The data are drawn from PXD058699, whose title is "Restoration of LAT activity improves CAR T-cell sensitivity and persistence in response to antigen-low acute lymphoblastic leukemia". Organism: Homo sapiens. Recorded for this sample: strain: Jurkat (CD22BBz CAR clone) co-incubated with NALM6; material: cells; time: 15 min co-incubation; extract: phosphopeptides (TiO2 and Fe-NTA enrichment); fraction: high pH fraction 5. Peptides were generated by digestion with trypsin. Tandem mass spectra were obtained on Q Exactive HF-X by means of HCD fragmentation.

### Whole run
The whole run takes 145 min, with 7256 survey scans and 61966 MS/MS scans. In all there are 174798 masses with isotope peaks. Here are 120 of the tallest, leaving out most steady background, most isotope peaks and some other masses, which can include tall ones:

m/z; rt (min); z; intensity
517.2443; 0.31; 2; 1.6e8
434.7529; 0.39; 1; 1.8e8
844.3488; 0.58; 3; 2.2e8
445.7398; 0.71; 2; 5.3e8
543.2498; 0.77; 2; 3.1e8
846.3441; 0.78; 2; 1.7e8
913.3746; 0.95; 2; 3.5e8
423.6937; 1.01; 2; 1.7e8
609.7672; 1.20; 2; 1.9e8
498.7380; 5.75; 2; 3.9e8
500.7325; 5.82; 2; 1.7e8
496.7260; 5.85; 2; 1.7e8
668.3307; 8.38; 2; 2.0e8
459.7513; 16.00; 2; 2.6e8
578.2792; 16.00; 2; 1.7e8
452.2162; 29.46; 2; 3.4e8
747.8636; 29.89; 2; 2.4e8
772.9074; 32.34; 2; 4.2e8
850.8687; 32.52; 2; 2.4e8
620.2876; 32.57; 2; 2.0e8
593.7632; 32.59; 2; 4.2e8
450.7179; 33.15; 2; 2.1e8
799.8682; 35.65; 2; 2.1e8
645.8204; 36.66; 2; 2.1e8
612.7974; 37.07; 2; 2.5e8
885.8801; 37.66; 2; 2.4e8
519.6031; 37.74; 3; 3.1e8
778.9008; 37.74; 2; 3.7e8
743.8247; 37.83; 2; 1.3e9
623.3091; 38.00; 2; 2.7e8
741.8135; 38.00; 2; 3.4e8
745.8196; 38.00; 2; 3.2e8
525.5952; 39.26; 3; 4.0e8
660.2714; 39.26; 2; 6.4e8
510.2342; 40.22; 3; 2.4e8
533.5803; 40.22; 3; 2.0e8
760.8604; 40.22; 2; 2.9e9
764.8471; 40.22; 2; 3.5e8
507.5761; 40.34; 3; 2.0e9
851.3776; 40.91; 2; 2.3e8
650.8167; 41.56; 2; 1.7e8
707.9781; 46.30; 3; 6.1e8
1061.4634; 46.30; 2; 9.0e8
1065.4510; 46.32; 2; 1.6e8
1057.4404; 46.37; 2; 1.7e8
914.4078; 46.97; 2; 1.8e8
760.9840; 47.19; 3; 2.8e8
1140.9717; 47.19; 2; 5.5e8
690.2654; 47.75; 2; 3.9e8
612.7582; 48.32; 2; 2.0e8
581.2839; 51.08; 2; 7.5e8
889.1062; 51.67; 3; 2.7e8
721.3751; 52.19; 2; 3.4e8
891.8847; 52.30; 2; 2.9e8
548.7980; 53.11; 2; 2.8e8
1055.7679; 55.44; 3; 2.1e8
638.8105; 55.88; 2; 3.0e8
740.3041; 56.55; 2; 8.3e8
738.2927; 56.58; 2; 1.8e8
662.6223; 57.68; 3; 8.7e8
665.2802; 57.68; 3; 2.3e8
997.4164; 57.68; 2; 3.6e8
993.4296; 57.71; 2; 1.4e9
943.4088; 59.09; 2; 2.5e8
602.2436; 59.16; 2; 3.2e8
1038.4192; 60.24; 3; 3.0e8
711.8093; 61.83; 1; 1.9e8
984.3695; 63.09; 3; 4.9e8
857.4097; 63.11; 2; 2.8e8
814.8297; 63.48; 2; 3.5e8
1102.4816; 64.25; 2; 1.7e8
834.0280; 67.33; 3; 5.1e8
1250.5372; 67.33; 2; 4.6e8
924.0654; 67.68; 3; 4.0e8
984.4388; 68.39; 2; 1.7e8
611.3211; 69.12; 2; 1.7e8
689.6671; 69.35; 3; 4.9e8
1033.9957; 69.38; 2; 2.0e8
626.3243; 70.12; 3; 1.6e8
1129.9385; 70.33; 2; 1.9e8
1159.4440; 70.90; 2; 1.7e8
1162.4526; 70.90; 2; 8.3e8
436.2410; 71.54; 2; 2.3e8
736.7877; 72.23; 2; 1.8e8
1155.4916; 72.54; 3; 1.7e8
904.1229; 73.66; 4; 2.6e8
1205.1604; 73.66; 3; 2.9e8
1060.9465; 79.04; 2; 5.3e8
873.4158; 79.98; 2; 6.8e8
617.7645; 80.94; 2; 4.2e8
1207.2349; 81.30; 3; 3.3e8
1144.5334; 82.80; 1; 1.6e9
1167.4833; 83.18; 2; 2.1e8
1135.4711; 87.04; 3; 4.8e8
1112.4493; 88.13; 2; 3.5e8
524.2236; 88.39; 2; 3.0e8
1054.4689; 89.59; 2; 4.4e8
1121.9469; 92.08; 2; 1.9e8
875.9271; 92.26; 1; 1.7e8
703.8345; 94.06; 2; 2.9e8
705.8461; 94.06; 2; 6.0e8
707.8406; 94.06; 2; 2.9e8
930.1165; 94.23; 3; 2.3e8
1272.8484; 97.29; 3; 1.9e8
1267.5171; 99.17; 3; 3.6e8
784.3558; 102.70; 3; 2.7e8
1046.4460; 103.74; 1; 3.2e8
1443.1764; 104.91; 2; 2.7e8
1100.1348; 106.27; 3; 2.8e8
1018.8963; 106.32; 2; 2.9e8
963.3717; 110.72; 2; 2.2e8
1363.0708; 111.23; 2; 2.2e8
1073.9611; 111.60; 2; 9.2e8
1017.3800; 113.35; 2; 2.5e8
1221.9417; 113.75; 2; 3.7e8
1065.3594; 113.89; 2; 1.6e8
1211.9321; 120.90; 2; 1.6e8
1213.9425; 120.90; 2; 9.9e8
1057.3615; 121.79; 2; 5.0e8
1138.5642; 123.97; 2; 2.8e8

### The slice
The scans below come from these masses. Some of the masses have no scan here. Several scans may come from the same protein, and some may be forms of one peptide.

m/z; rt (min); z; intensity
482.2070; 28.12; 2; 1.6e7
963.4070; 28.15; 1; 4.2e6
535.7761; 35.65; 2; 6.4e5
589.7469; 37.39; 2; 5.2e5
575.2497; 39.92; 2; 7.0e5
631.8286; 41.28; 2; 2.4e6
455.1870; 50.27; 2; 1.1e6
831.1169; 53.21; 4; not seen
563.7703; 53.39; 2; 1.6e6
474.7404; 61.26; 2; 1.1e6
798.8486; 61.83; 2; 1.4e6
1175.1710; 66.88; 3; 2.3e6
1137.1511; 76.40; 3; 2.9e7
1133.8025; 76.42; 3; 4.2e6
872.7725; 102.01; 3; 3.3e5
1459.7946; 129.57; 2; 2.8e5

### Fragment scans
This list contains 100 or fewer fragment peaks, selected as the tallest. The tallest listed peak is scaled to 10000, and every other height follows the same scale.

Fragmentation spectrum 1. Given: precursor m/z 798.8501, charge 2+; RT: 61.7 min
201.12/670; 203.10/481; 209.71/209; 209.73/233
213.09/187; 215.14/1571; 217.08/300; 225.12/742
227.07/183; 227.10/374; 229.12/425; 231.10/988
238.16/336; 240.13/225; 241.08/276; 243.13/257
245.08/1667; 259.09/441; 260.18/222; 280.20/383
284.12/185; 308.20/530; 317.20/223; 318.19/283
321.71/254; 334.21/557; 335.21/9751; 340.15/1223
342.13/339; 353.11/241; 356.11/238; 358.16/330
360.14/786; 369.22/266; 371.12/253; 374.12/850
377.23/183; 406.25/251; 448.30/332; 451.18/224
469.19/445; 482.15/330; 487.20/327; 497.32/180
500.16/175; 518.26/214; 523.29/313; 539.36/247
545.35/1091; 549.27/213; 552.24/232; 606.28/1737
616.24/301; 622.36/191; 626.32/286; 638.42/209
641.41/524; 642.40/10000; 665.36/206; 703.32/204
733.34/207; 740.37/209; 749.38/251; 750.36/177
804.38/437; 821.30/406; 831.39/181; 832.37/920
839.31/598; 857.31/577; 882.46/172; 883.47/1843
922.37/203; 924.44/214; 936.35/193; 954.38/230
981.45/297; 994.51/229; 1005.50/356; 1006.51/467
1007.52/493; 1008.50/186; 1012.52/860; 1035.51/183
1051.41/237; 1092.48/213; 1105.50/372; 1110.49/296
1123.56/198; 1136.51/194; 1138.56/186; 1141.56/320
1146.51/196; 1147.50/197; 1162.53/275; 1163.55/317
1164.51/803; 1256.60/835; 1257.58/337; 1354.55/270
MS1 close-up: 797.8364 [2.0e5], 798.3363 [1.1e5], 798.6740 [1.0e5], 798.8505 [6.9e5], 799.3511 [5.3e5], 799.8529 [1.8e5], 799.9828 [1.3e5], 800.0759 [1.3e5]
Assignments:
y2	238.16
y3	335.21
y4	448.30
y5	545.35
y6	642.40
y8	924.44
y9	981.45
y10	1110.49
y12	1354.55
b2	243.13
b3	358.16
b4	487.20
b5	616.24
y3-H2O	317.20
y3-NH3	318.19
y9-H3PO4	883.47
y10-H3PO4	1012.52
y10-H2O	1092.48
y11-H3PO4	1141.56
b2-H2O	225.12
b3-H2O	340.15
b4-H2O	469.19
b8-H3PO4	857.31
b10-H3PO4	1051.41
b11-H3PO4	1164.51
a2	215.14
internal LD-CO	201.12
internal DP	213.09
internal DE-CO	217.08
internal DE-H2O	227.07
internal LD	229.12
internal EE-CO	231.10
internal EE-H2O	241.08
internal DE	245.08
internal EE	259.09
internal PPL	308.20
internal DEE-H2O	356.11
internal DEE	374.12
Top hit: ELDEEGS[Phospho]DPPLPGR[Label:13C(6)]
Assignment confidence: high
From: Protein cholesin (CHLSN, Q9BRJ6)

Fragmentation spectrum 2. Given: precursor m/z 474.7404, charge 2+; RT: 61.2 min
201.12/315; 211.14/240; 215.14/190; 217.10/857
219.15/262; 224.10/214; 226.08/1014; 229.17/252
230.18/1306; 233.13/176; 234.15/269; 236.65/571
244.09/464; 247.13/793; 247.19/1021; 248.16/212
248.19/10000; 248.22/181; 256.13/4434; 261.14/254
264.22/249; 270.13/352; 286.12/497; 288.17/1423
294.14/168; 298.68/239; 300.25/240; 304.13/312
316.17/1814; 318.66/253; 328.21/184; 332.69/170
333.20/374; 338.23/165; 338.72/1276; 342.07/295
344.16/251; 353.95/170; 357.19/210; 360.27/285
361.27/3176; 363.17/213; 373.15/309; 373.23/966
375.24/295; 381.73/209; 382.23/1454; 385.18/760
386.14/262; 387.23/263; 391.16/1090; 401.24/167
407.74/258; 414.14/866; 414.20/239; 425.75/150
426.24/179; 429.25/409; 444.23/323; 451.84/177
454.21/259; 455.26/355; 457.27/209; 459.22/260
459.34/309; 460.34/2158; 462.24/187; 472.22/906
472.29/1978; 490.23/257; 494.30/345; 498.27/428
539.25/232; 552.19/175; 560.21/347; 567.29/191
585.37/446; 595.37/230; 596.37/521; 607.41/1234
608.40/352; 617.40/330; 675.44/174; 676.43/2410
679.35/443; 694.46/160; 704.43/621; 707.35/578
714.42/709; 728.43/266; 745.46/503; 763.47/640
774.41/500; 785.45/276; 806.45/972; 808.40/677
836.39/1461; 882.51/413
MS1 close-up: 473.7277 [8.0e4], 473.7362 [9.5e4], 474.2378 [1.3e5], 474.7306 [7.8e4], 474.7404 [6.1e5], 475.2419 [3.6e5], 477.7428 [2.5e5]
Assignments:
y2	248.19
y3	361.27
y4	460.34
y5	607.41
y6	774.41
b3	342.07
y2-H2O	230.18
y6-H3PO4	676.43
y6-H3PO4++	338.72
y7-H3PO4	763.47
y7-H3PO4++	382.23
b3-H3PO4	244.09
b4-H3PO4	391.16
b5-H3PO4	490.23
precursor-H3PO4++	425.75
internal S[Phospho]FV	414.14
Top hit: SSS[Phospho]FVLPK[Label:2H(4)]
Assignment confidence: high
From: Ras and Rab interactor 2 (RIN2, Q8WYP3)

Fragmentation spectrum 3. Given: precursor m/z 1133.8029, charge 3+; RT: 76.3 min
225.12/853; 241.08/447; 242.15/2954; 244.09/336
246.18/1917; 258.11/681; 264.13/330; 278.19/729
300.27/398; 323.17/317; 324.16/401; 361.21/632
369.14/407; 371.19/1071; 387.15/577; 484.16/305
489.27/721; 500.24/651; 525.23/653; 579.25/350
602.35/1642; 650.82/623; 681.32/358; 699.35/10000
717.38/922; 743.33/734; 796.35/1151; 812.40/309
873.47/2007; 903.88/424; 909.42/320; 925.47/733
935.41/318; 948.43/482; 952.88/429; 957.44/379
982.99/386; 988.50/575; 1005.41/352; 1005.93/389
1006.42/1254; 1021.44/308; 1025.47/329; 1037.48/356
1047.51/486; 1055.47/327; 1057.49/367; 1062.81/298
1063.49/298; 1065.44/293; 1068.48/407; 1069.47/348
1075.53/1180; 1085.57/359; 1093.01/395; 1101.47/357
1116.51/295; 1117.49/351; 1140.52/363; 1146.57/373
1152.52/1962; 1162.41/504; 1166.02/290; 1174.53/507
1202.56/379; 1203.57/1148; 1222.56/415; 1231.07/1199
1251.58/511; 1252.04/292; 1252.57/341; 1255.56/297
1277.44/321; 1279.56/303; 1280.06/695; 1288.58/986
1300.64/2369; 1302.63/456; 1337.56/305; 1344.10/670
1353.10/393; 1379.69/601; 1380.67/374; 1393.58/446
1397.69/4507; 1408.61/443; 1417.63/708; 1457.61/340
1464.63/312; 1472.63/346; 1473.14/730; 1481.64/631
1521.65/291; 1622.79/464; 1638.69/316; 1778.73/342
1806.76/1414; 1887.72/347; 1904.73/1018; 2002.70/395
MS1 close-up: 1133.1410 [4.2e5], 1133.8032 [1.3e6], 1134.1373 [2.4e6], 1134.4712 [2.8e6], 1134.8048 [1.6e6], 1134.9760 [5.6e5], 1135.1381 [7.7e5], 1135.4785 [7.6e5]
Assignments:
y2	246.18
y3	361.21
y4	489.27
y5	602.35
y6	717.38
y8	873.47
y9	988.50
y10	1075.53
y11	1146.57
y12	1203.57
y13	1300.64
y13++	650.82
y14	1397.69
y14++	699.35
y17	1622.79
y19++	925.47
y20++	982.99
y21++	1047.51
b2	242.15
b3	371.19
b4	500.24
b6	743.33
b18	2002.70
y14-H2O	1379.69
y14-NH3	1380.67
y26-H3PO4++	1280.06
y27-H3PO4++	1337.56
b2-NH3	225.12
b18-H3PO4	1904.73
b18-H3PO4++	952.88
internal QD	244.09
internal QE	258.11
internal GPAP	323.17
internal QEE-H2O	369.14
internal QEE	387.15
internal PPGASD	525.23
Top hit: LQEEQDGGS[Phospho]S[Phospho]DEDRAGPAPPGASDGVDIQDVK
Assignment confidence: high
From: Probable ATP-dependent RNA helicase DHX34 (DHX34, Q14147)

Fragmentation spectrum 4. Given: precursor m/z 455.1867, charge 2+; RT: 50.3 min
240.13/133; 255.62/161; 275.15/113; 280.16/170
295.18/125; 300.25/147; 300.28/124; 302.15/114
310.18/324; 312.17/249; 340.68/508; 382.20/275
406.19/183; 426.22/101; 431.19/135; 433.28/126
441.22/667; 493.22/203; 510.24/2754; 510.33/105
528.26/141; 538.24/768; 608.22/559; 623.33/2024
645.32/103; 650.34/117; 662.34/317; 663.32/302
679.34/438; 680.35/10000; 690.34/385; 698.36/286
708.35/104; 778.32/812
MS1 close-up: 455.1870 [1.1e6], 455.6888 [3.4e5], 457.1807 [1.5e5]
Assignments:
y2	310.18
y3	441.22
y4	608.22
y6	778.32
b3	302.15
y4-H3PO4	510.24
y4-H3PO4++	255.62
y5-H3PO4	623.33
y5-H3PO4++	312.17
y6-H3PO4	680.35
y6-H3PO4++	340.68
precursor-H3PO4++	406.19
Top hit: MGLS[Phospho]MER[Label:13C(6)]
Assignment confidence: high
From: Heterogeneous nuclear ribonucleoprotein M (HNRNPM, P52272)

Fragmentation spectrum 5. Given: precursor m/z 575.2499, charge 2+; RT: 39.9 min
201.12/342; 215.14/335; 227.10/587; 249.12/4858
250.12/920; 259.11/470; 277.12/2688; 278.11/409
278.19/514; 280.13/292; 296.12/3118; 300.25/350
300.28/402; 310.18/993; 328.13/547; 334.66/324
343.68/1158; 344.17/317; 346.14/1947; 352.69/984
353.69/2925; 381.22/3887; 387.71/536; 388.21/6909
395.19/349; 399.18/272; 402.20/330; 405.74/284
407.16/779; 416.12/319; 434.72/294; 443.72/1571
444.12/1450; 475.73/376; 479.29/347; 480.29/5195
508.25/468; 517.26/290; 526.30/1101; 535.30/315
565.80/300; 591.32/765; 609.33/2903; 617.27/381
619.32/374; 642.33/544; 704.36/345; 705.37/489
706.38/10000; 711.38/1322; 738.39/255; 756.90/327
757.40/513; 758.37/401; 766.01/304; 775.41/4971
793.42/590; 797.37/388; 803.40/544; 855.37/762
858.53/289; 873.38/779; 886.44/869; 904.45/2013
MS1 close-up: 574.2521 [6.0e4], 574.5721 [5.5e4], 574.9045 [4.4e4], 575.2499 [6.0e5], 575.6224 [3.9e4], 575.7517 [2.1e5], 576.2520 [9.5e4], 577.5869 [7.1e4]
Assignments:
y2	310.18
y3	381.22
y4	480.29
y5	609.33
y6	706.38
y6++	353.69
y7	873.38
b2	277.12
b3	444.12
y5-H2O	591.32
y7-H3PO4	775.41
y7-H2O	855.37
y7-H3PO4++	388.21
y8-H3PO4	904.45
b2-H2O	259.11
b3-H3PO4	346.14
a2	249.12
a3	416.12
internal PE	227.10
Top hit: FES[Phospho]PEVAER[Label:13C(6)]
Assignment confidence: high
From: Heterogeneous nuclear ribonucleoprotein M (HNRNPM, P52272)

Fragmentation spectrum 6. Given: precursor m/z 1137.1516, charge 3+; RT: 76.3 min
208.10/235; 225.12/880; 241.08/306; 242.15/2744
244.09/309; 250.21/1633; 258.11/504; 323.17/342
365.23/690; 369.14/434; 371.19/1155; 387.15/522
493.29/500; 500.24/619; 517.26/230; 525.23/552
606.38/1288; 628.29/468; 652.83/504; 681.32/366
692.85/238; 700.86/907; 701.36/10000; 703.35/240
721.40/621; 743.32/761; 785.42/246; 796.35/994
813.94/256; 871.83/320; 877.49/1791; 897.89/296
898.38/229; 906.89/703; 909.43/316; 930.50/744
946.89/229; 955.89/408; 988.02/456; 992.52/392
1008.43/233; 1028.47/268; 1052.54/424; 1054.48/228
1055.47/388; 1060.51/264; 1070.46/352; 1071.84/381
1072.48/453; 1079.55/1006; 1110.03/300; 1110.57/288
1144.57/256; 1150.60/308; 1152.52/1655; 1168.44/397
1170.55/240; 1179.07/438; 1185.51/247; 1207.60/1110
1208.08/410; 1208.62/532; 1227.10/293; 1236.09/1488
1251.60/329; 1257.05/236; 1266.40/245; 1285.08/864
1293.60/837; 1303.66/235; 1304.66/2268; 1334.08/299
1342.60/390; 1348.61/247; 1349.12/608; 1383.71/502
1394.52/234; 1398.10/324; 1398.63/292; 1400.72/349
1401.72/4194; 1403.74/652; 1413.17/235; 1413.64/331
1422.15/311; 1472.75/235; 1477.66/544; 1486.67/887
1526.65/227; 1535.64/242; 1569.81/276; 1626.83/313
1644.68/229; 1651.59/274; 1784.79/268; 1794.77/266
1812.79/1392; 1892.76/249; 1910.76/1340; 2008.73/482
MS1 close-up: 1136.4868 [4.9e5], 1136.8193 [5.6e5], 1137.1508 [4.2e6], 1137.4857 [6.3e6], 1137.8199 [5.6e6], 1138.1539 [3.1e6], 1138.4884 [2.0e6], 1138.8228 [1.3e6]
Against scan 3, this peptide measures about 10.05 Da heavier. Shared peaks include that scan's b2, b3, b4 and b6. Shifted by that mass, divided by the ion's charge: that scan's y19++ to 930.50, y20++ to 988.02, y21++ to 1052.54.
Assignments:
y2	250.21
y3	365.23
y4	493.29
y5	606.38
y6	721.40
y8	877.49
y9	992.52
y10	1079.55
y11	1150.60
y12	1207.60
y13	1304.66
y13++	652.83
y14	1401.72
y14++	701.36
y15	1472.75
y16	1569.81
y17	1626.83
y19++	930.50
y20++	988.02
y21++	1052.54
y22++	1110.03
y26++	1334.08
b2	242.15
b3	371.19
b4	500.24
b5	628.29
b6	743.32
b18	2008.73
y14-H2O	1383.71
y14-NH3++	692.85
y23-H3PO4++	1144.57
y26-H3PO4++	1285.08
y27-H3PO4++	1342.60
y30-H3PO4++	1535.64
b2-NH3	225.12
b16-H3PO4++	871.83
b18-H3PO4	1910.76
b18-H3PO4++	955.89
internal QD	244.09
internal QE	258.11
internal GPAP	323.17
internal QEE-H2O	369.14
internal QEE	387.15
internal PPGASD	525.23
Top hit: LQEEQDGGS[Phospho]S[Phospho]DEDR[Label:13C(6)]AGPAPPGASDGVDIQDVK[Label:2H(4)]
Assignment confidence: high
From: Probable ATP-dependent RNA helicase DHX34 (DHX34, Q14147)

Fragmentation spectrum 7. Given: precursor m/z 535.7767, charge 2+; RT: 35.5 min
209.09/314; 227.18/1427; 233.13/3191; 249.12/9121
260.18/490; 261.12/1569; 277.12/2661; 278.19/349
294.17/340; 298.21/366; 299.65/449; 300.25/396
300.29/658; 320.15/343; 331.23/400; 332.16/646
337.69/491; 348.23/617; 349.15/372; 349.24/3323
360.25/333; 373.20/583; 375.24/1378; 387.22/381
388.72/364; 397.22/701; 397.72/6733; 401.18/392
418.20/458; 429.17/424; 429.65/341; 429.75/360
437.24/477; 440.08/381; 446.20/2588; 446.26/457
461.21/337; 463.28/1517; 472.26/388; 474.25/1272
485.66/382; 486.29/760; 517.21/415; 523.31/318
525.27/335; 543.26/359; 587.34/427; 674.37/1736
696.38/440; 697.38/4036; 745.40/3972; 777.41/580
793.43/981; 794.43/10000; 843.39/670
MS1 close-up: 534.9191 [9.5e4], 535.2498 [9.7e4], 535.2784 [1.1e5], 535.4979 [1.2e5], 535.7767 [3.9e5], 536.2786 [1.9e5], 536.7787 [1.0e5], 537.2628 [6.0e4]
Assignments:
y3	349.24
y4	463.28
y6	697.38
y7	794.43
y7++	397.72
b2	277.12
y3-H2O	331.23
y7-NH3	777.41
y7-H2O++	388.72
a2	249.12
internal PY-CO	233.13
internal PY	261.12
internal PYA	332.16
internal YAN	349.15
internal PYAN	446.20
internal EPYA	461.21
internal PYANP	543.26
Top hit: FEPYANPTK[Label:2H(4)]
Assignment confidence: high
From: Heterogeneous nuclear ribonucleoprotein M (HNRNPM, P52272)

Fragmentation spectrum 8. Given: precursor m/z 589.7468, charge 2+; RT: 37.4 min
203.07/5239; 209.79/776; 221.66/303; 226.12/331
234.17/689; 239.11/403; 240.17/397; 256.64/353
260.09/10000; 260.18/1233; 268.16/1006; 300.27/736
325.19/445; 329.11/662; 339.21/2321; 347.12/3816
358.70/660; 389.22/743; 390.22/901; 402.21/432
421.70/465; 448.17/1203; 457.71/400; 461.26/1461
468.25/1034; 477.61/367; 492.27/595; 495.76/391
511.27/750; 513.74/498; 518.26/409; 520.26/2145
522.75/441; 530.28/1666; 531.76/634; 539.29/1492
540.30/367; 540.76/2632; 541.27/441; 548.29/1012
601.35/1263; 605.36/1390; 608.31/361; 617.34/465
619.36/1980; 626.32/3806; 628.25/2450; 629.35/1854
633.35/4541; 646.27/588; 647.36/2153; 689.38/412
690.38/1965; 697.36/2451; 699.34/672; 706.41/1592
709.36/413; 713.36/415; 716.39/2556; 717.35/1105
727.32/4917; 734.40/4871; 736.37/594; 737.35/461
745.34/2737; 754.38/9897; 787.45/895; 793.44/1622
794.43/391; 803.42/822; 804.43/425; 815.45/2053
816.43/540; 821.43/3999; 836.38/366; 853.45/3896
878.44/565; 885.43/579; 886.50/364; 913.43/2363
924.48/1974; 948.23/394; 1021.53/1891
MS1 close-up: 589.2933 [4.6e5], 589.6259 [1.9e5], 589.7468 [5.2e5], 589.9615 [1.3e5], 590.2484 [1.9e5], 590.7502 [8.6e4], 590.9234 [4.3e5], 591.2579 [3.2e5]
Assignments:
b2	260.18
b3	389.22
b4	520.26
b5	633.35
b6	734.40
b7	821.43
b8	878.44
y2-H3PO4	203.07
y3-H3PO4	260.09
y4-H3PO4	347.12
y5-H3PO4	448.17
b6-H2O	716.39
b6-H2O++	358.70
b7-H2O	803.42
b7-H2O++	402.21
a5	605.36
a7	793.44
precursor-H3PO4++	540.76
Top hit: R[Label:13C(6)]PEMLTSGS[Phospho]D
Assignment confidence: high
From: Isoform 2 of POZ-, AT hook-, and zinc finger-containing protein 1 (PATZ1, Q9HBE1-2)

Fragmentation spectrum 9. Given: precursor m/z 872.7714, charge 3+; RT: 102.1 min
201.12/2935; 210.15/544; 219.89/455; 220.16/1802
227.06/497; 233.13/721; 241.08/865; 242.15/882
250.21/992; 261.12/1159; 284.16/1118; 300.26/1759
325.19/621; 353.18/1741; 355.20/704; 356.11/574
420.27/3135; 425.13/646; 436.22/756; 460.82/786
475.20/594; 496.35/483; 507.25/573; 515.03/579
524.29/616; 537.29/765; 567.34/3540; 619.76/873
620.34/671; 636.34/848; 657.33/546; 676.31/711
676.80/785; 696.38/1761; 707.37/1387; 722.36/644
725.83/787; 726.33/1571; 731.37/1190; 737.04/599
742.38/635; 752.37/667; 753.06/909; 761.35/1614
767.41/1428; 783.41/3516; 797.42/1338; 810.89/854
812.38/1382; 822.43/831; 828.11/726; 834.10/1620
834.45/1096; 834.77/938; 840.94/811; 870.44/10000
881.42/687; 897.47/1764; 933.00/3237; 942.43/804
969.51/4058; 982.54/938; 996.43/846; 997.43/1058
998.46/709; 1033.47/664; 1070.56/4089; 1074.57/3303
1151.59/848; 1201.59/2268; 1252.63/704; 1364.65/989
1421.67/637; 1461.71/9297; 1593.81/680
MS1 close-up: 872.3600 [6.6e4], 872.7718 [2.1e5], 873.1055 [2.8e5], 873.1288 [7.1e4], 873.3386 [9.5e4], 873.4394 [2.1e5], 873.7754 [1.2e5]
Assignments:
y4	420.27
y5	567.34
y6	696.38
y7	783.41
y8	870.44
y9	969.51
y10	1070.56
y11	1201.59
y12	1364.65
y13	1461.71
y13++	731.37
y14	1593.81
y14++	797.42
y15++	840.94
y16++	897.47
y17++	933.00
y18++	982.54
y20++	1074.57
b2	201.12
b12	1252.63
y13-H2O++	722.36
b3-H2O	284.16
internal SK[Label:2H(4)]	220.16
internal PY-CO	233.13
internal PY	261.12
internal PSVA	355.20
Top hit: ISTS[Phospho]PSVALSK[Label:2H(4)]PYMTVSSEFPAAR[Label:13C(6)]
Assignment confidence: fairly high
Lower-ranked matches: IST[Phospho]SPSVALSK[Label:2H(4)]PYMTVSSEFPAAR[Label:13C(6)] (very low)
From: BCL-6 corepressor (BCOR, Q6W2J9)

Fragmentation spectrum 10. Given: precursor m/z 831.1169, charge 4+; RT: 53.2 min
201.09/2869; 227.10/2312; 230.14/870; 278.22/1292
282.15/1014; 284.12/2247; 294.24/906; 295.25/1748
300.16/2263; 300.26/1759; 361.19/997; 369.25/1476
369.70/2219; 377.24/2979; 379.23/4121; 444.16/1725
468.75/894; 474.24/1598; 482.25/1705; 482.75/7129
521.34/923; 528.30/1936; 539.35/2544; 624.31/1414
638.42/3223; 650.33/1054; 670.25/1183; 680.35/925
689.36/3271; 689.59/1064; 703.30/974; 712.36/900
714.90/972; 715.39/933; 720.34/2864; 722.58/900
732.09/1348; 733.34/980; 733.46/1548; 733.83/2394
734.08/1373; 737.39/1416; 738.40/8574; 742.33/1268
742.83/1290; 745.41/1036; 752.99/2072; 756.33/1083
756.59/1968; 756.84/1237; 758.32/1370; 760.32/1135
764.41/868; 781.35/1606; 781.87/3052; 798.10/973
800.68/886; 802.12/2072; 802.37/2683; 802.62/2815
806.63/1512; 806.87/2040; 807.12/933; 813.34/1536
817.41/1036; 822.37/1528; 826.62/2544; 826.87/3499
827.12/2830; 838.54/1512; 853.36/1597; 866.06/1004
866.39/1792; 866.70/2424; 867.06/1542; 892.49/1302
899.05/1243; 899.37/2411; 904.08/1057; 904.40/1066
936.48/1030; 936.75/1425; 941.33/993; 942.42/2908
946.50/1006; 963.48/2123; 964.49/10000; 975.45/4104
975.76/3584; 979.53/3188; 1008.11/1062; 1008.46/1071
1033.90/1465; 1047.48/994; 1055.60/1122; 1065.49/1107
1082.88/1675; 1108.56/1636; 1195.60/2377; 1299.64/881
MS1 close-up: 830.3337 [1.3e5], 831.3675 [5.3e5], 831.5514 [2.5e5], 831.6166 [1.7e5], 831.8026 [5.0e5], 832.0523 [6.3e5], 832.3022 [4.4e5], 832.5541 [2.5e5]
Assignments: no assignments
Top hit: unassigned

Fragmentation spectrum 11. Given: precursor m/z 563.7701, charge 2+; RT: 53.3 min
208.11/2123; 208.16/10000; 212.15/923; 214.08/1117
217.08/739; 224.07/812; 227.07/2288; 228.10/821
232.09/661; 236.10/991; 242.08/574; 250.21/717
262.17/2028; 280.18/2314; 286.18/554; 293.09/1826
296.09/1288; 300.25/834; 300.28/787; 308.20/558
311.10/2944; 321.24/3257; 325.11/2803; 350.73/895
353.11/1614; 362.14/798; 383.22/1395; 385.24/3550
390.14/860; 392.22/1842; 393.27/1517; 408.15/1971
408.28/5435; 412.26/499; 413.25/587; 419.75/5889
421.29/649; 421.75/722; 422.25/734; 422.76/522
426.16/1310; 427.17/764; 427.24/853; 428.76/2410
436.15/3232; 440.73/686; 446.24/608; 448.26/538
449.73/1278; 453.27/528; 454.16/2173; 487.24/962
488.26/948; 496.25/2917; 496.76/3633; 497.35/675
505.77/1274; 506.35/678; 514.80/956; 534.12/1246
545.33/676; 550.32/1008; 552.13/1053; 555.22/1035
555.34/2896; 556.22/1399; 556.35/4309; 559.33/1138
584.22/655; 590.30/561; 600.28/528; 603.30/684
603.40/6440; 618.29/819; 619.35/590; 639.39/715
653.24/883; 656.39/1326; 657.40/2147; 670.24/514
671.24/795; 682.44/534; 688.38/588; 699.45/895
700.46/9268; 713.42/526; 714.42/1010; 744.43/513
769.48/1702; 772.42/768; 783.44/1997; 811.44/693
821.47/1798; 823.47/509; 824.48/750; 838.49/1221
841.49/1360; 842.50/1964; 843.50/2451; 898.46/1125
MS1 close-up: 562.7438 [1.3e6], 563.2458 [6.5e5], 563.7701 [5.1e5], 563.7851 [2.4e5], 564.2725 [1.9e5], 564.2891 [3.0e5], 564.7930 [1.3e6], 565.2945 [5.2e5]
Assignments:
y2	280.18
y3	393.27
y4	506.35
y5	603.40
y6	700.46
y6++	350.73
y2-H2O	262.17
y6-H2O	682.44
y7-H3PO4	769.48
y7-H3PO4++	385.24
y8-H3PO4++	428.76
b3-H2O	242.08
b5-H3PO4	426.16
a3	232.09
internal PPL	308.20
internal PPLLE	550.32
Top hit: DGSS[Phospho]PPLLEK[Label:2H(4)]
Assignment confidence: high
From: BCL-6 corepressor (BCOR, Q6W2J9)

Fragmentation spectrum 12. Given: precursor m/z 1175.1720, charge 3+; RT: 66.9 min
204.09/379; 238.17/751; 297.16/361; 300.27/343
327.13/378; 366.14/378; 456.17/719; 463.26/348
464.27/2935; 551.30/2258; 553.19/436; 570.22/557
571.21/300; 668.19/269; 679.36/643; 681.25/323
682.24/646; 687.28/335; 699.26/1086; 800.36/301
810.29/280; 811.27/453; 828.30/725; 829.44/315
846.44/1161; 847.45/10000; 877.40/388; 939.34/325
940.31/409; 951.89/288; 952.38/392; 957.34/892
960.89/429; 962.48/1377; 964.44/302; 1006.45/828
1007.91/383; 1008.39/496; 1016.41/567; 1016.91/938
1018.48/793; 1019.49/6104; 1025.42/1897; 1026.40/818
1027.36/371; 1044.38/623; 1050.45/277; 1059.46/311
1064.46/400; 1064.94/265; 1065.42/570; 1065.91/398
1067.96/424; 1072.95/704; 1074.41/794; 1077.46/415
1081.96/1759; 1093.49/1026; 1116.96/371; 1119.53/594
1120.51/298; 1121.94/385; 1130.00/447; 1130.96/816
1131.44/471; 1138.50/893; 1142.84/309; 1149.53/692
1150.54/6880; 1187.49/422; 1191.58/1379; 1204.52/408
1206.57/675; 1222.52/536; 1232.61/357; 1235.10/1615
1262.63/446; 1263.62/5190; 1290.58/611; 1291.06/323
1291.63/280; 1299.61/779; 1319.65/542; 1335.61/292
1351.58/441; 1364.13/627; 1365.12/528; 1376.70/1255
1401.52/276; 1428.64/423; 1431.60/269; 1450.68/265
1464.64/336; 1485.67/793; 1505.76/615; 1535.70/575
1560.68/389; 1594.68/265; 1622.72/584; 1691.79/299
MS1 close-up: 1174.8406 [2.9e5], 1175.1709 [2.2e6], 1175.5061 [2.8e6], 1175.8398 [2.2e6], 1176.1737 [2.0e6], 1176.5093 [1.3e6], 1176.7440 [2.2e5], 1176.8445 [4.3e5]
Assignments:
y2	238.17
y4	464.27
y5	551.30
y6	679.36
y8	847.45
y9	962.48
y10	1019.49
y11	1150.54
y12	1263.62
y13	1376.70
y14	1505.76
y22++	1191.58
y23++	1235.10
y24++	1299.61
y25++	1364.13
y26++	1428.64
y27++	1485.67
b6	668.19
b12	1401.52
b19++	1074.41
b21++	1187.49
y8-H2O	829.44
b4-H3PO4	327.13
b5-H3PO4	456.17
b6-H3PO4	570.22
b7-H3PO4	699.26
b8-H3PO4	828.30
b9-H3PO4	957.34
b10-H3PO4	1044.38
b13-H3PO4	1431.60
b18-H3PO4++	960.89
b19-H3PO4++	1025.42
b20-H3PO4++	1081.96
b20-H2O++	1121.94
b21-H3PO4++	1138.50
b30-H3PO4++	1594.68
internal PAQ	297.16
Top hit: GAES[Phospho]ENEEESPR[Label:13C(6)]QESSGEEIIMGDPAQSPESK[Label:2H(4)]
Assignment confidence: high
From: Zinc finger protein 629 (ZNF629, Q9UEG4)

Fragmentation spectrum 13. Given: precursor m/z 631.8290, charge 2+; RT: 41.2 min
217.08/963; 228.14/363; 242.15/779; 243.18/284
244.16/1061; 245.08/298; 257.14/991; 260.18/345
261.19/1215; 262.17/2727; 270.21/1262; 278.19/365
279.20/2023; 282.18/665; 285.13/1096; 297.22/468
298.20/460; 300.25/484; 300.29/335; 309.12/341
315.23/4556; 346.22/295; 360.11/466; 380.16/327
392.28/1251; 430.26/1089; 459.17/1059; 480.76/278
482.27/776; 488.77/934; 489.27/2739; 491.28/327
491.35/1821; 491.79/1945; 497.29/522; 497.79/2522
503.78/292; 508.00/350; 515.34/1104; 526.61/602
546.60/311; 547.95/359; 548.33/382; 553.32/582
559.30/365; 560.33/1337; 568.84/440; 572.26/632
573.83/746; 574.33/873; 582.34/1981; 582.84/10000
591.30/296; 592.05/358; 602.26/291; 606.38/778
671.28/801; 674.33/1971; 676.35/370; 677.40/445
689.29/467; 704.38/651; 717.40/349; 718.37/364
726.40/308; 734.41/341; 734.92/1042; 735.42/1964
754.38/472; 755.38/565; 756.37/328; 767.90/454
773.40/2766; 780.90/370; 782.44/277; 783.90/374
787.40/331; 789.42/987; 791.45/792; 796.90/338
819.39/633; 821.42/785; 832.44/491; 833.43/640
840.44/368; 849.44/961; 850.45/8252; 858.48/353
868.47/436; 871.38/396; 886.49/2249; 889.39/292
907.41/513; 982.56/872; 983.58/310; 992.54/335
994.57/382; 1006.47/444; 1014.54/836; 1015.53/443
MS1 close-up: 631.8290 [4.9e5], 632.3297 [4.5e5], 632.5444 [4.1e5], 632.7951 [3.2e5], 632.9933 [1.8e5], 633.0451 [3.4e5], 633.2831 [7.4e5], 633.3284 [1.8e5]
Assignments:
y2	279.20
y3	392.28
y4	491.35
y5	606.38
y6	735.42
y7	850.45
y8	982.56
y8++	491.79
y9++	548.33
b7	871.38
y2-H2O	261.19
y2-NH3	262.17
y6-H2O	717.40
y7-H2O	832.44
y7-NH3	833.43
b3-H3PO4	315.23
b4-H3PO4	430.26
b5-H3PO4	559.30
b6-H3PO4	674.33
b7-H3PO4	773.40
b8-H3PO4	886.49
b9-H3PO4	1014.54
precursor-H3PO4++	582.84
internal DE-CO	217.08
internal LQ	242.15
internal DE	245.08
internal DED	360.11
internal DEDV	459.17
Top hit: S[Phospho]LK[Label:2H(4)]DEDVLQK[Label:2H(4)]
Assignment confidence: high
From: Very-long-chain enoyl-CoA reductase (TECR, Q9NZ01)

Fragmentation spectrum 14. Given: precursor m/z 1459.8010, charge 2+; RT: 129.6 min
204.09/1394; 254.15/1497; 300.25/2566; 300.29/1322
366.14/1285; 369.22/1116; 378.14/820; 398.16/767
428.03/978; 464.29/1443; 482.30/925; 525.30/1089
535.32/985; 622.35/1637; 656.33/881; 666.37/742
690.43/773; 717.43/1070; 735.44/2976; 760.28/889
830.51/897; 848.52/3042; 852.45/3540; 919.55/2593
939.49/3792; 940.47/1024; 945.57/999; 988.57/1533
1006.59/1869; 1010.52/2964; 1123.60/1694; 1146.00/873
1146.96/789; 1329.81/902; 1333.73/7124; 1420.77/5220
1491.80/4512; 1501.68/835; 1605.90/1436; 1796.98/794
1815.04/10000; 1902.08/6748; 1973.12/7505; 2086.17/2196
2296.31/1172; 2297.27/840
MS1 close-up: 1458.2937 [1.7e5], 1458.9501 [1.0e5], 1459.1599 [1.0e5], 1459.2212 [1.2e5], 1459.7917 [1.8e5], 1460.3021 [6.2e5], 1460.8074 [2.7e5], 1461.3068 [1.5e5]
Assignments:
y3	369.22
y6	656.33
y8	852.45
y9	939.49
y10	1010.52
y11	1123.60
y13	1333.73
y14	1420.77
y15	1491.80
y18	1815.04
y19	1902.08
y20	1973.12
y21	2086.17
y23	2296.31
b3-H2O	254.15
b6-H3PO4	525.30
b7-H3PO4	622.35
b8-H3PO4	735.44
b9-H3PO4	848.52
b10-H3PO4	919.55
b11-H3PO4	1006.59
b14-H3PO4	1329.81
internal S[Phospho]PL	378.14
internal PLLAS	482.30
Top hit: ATVLAS[Phospho]PLLASPLLASPLLASPVSAESTR[Label:13C(6)]
Assignment confidence: fairly high
From: Isoform PML-3 of Protein PML (PML, P29590-9)

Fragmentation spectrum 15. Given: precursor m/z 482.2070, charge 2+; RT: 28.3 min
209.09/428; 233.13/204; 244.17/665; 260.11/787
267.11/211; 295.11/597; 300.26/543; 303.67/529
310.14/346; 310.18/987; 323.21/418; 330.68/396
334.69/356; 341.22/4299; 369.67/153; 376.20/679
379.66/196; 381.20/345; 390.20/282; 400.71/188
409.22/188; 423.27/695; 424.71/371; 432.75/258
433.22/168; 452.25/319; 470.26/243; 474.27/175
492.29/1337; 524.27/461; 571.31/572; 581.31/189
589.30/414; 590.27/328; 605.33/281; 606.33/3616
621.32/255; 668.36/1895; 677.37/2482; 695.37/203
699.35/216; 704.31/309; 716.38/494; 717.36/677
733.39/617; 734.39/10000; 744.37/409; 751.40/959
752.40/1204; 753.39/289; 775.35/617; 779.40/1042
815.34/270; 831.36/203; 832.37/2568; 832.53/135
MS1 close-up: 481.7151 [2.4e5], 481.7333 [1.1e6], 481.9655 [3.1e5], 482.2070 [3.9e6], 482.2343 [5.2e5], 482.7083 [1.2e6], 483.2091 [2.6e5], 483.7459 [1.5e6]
Assignments:
y2	310.18
y3	423.27
y4	590.27
y5	704.31
y6	775.35
y7	832.37
b3	260.11
y4-H3PO4	492.29
y5-H3PO4	606.33
y5-H3PO4++	303.67
y6-H3PO4	677.37
y6-NH3++	379.66
y7-H3PO4	734.39
y7-NH3	815.34
precursor-H3PO4++	433.22
Top hit: MGANS[Phospho]LER[Label:13C(6)]
Assignment confidence: high
From: Heterogeneous nuclear ribonucleoprotein M (HNRNPM, P52272)

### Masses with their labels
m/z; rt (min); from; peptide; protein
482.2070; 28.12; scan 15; MGANS[Phospho]LER[Label:13C(6)]; HNRNPM
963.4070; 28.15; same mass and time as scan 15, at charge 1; MGANS[Phospho]LER[Label:13C(6)]; HNRNPM
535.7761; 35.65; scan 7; FEPYANPTK[Label:2H(4)]; HNRNPM
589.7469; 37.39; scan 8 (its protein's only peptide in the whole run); R[Label:13C(6)]PEMLTSGS[Phospho]D; PATZ1 (rests on one peptide)
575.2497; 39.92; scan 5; FES[Phospho]PEVAER[Label:13C(6)]; HNRNPM
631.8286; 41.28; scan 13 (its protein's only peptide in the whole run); S[Phospho]LK[Label:2H(4)]DEDVLQK[Label:2H(4)]; TECR (rests on one peptide)
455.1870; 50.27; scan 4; MGLS[Phospho]MER[Label:13C(6)]; HNRNPM
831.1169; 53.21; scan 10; unassigned; -
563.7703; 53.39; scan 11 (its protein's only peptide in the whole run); DGSS[Phospho]PPLLEK[Label:2H(4)]; BCOR (rests on one peptide)
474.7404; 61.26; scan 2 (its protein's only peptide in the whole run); SSS[Phospho]FVLPK[Label:2H(4)]; RIN2 (rests on one peptide)
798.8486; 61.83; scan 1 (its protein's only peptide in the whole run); ELDEEGS[Phospho]DPPLPGR[Label:13C(6)]; CHLSN (rests on one peptide)
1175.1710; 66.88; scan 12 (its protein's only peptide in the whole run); GAES[Phospho]ENEEESPR[Label:13C(6)]QESSGEEIIMGDPAQSPESK[Label:2H(4)]; ZNF629 (rests on one peptide)
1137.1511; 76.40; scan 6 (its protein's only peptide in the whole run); LQEEQDGGS[Phospho]S[Phospho]DEDR[Label:13C(6)]AGPAPPGASDGVDIQDVK[Label:2H(4)]; DHX34 (rests on one peptide)
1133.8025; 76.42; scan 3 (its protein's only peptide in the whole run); LQEEQDGGS[Phospho]S[Phospho]DEDRAGPAPPGASDGVDIQDVK; DHX34 (rests on one peptide)
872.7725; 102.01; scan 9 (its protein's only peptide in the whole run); ISTS[Phospho]PSVALSK[Label:2H(4)]PYMTVSSEFPAAR[Label:13C(6)] (site uncertain); BCOR (rests on one peptide)
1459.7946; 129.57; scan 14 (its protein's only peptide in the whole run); ATVLAS[Phospho]PLLASPLLASPLLASPVSAESTR[Label:13C(6)]; PML (rests on one peptide)

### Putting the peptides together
- Scans 4, 5, 7 and 15: 4 peptides of Heterogeneous nuclear ribonucleoprotein M (HNRNPM, P52272). These scans cover residues 61-69, 525-531, 571-578 and 699-707 of its 730 residues.
- Scans 9 and 11: 2 peptides of BCL-6 corepressor (BCOR, Q6W2J9). These scans cover residues 364-387 and 420-429 of its 1755 residues.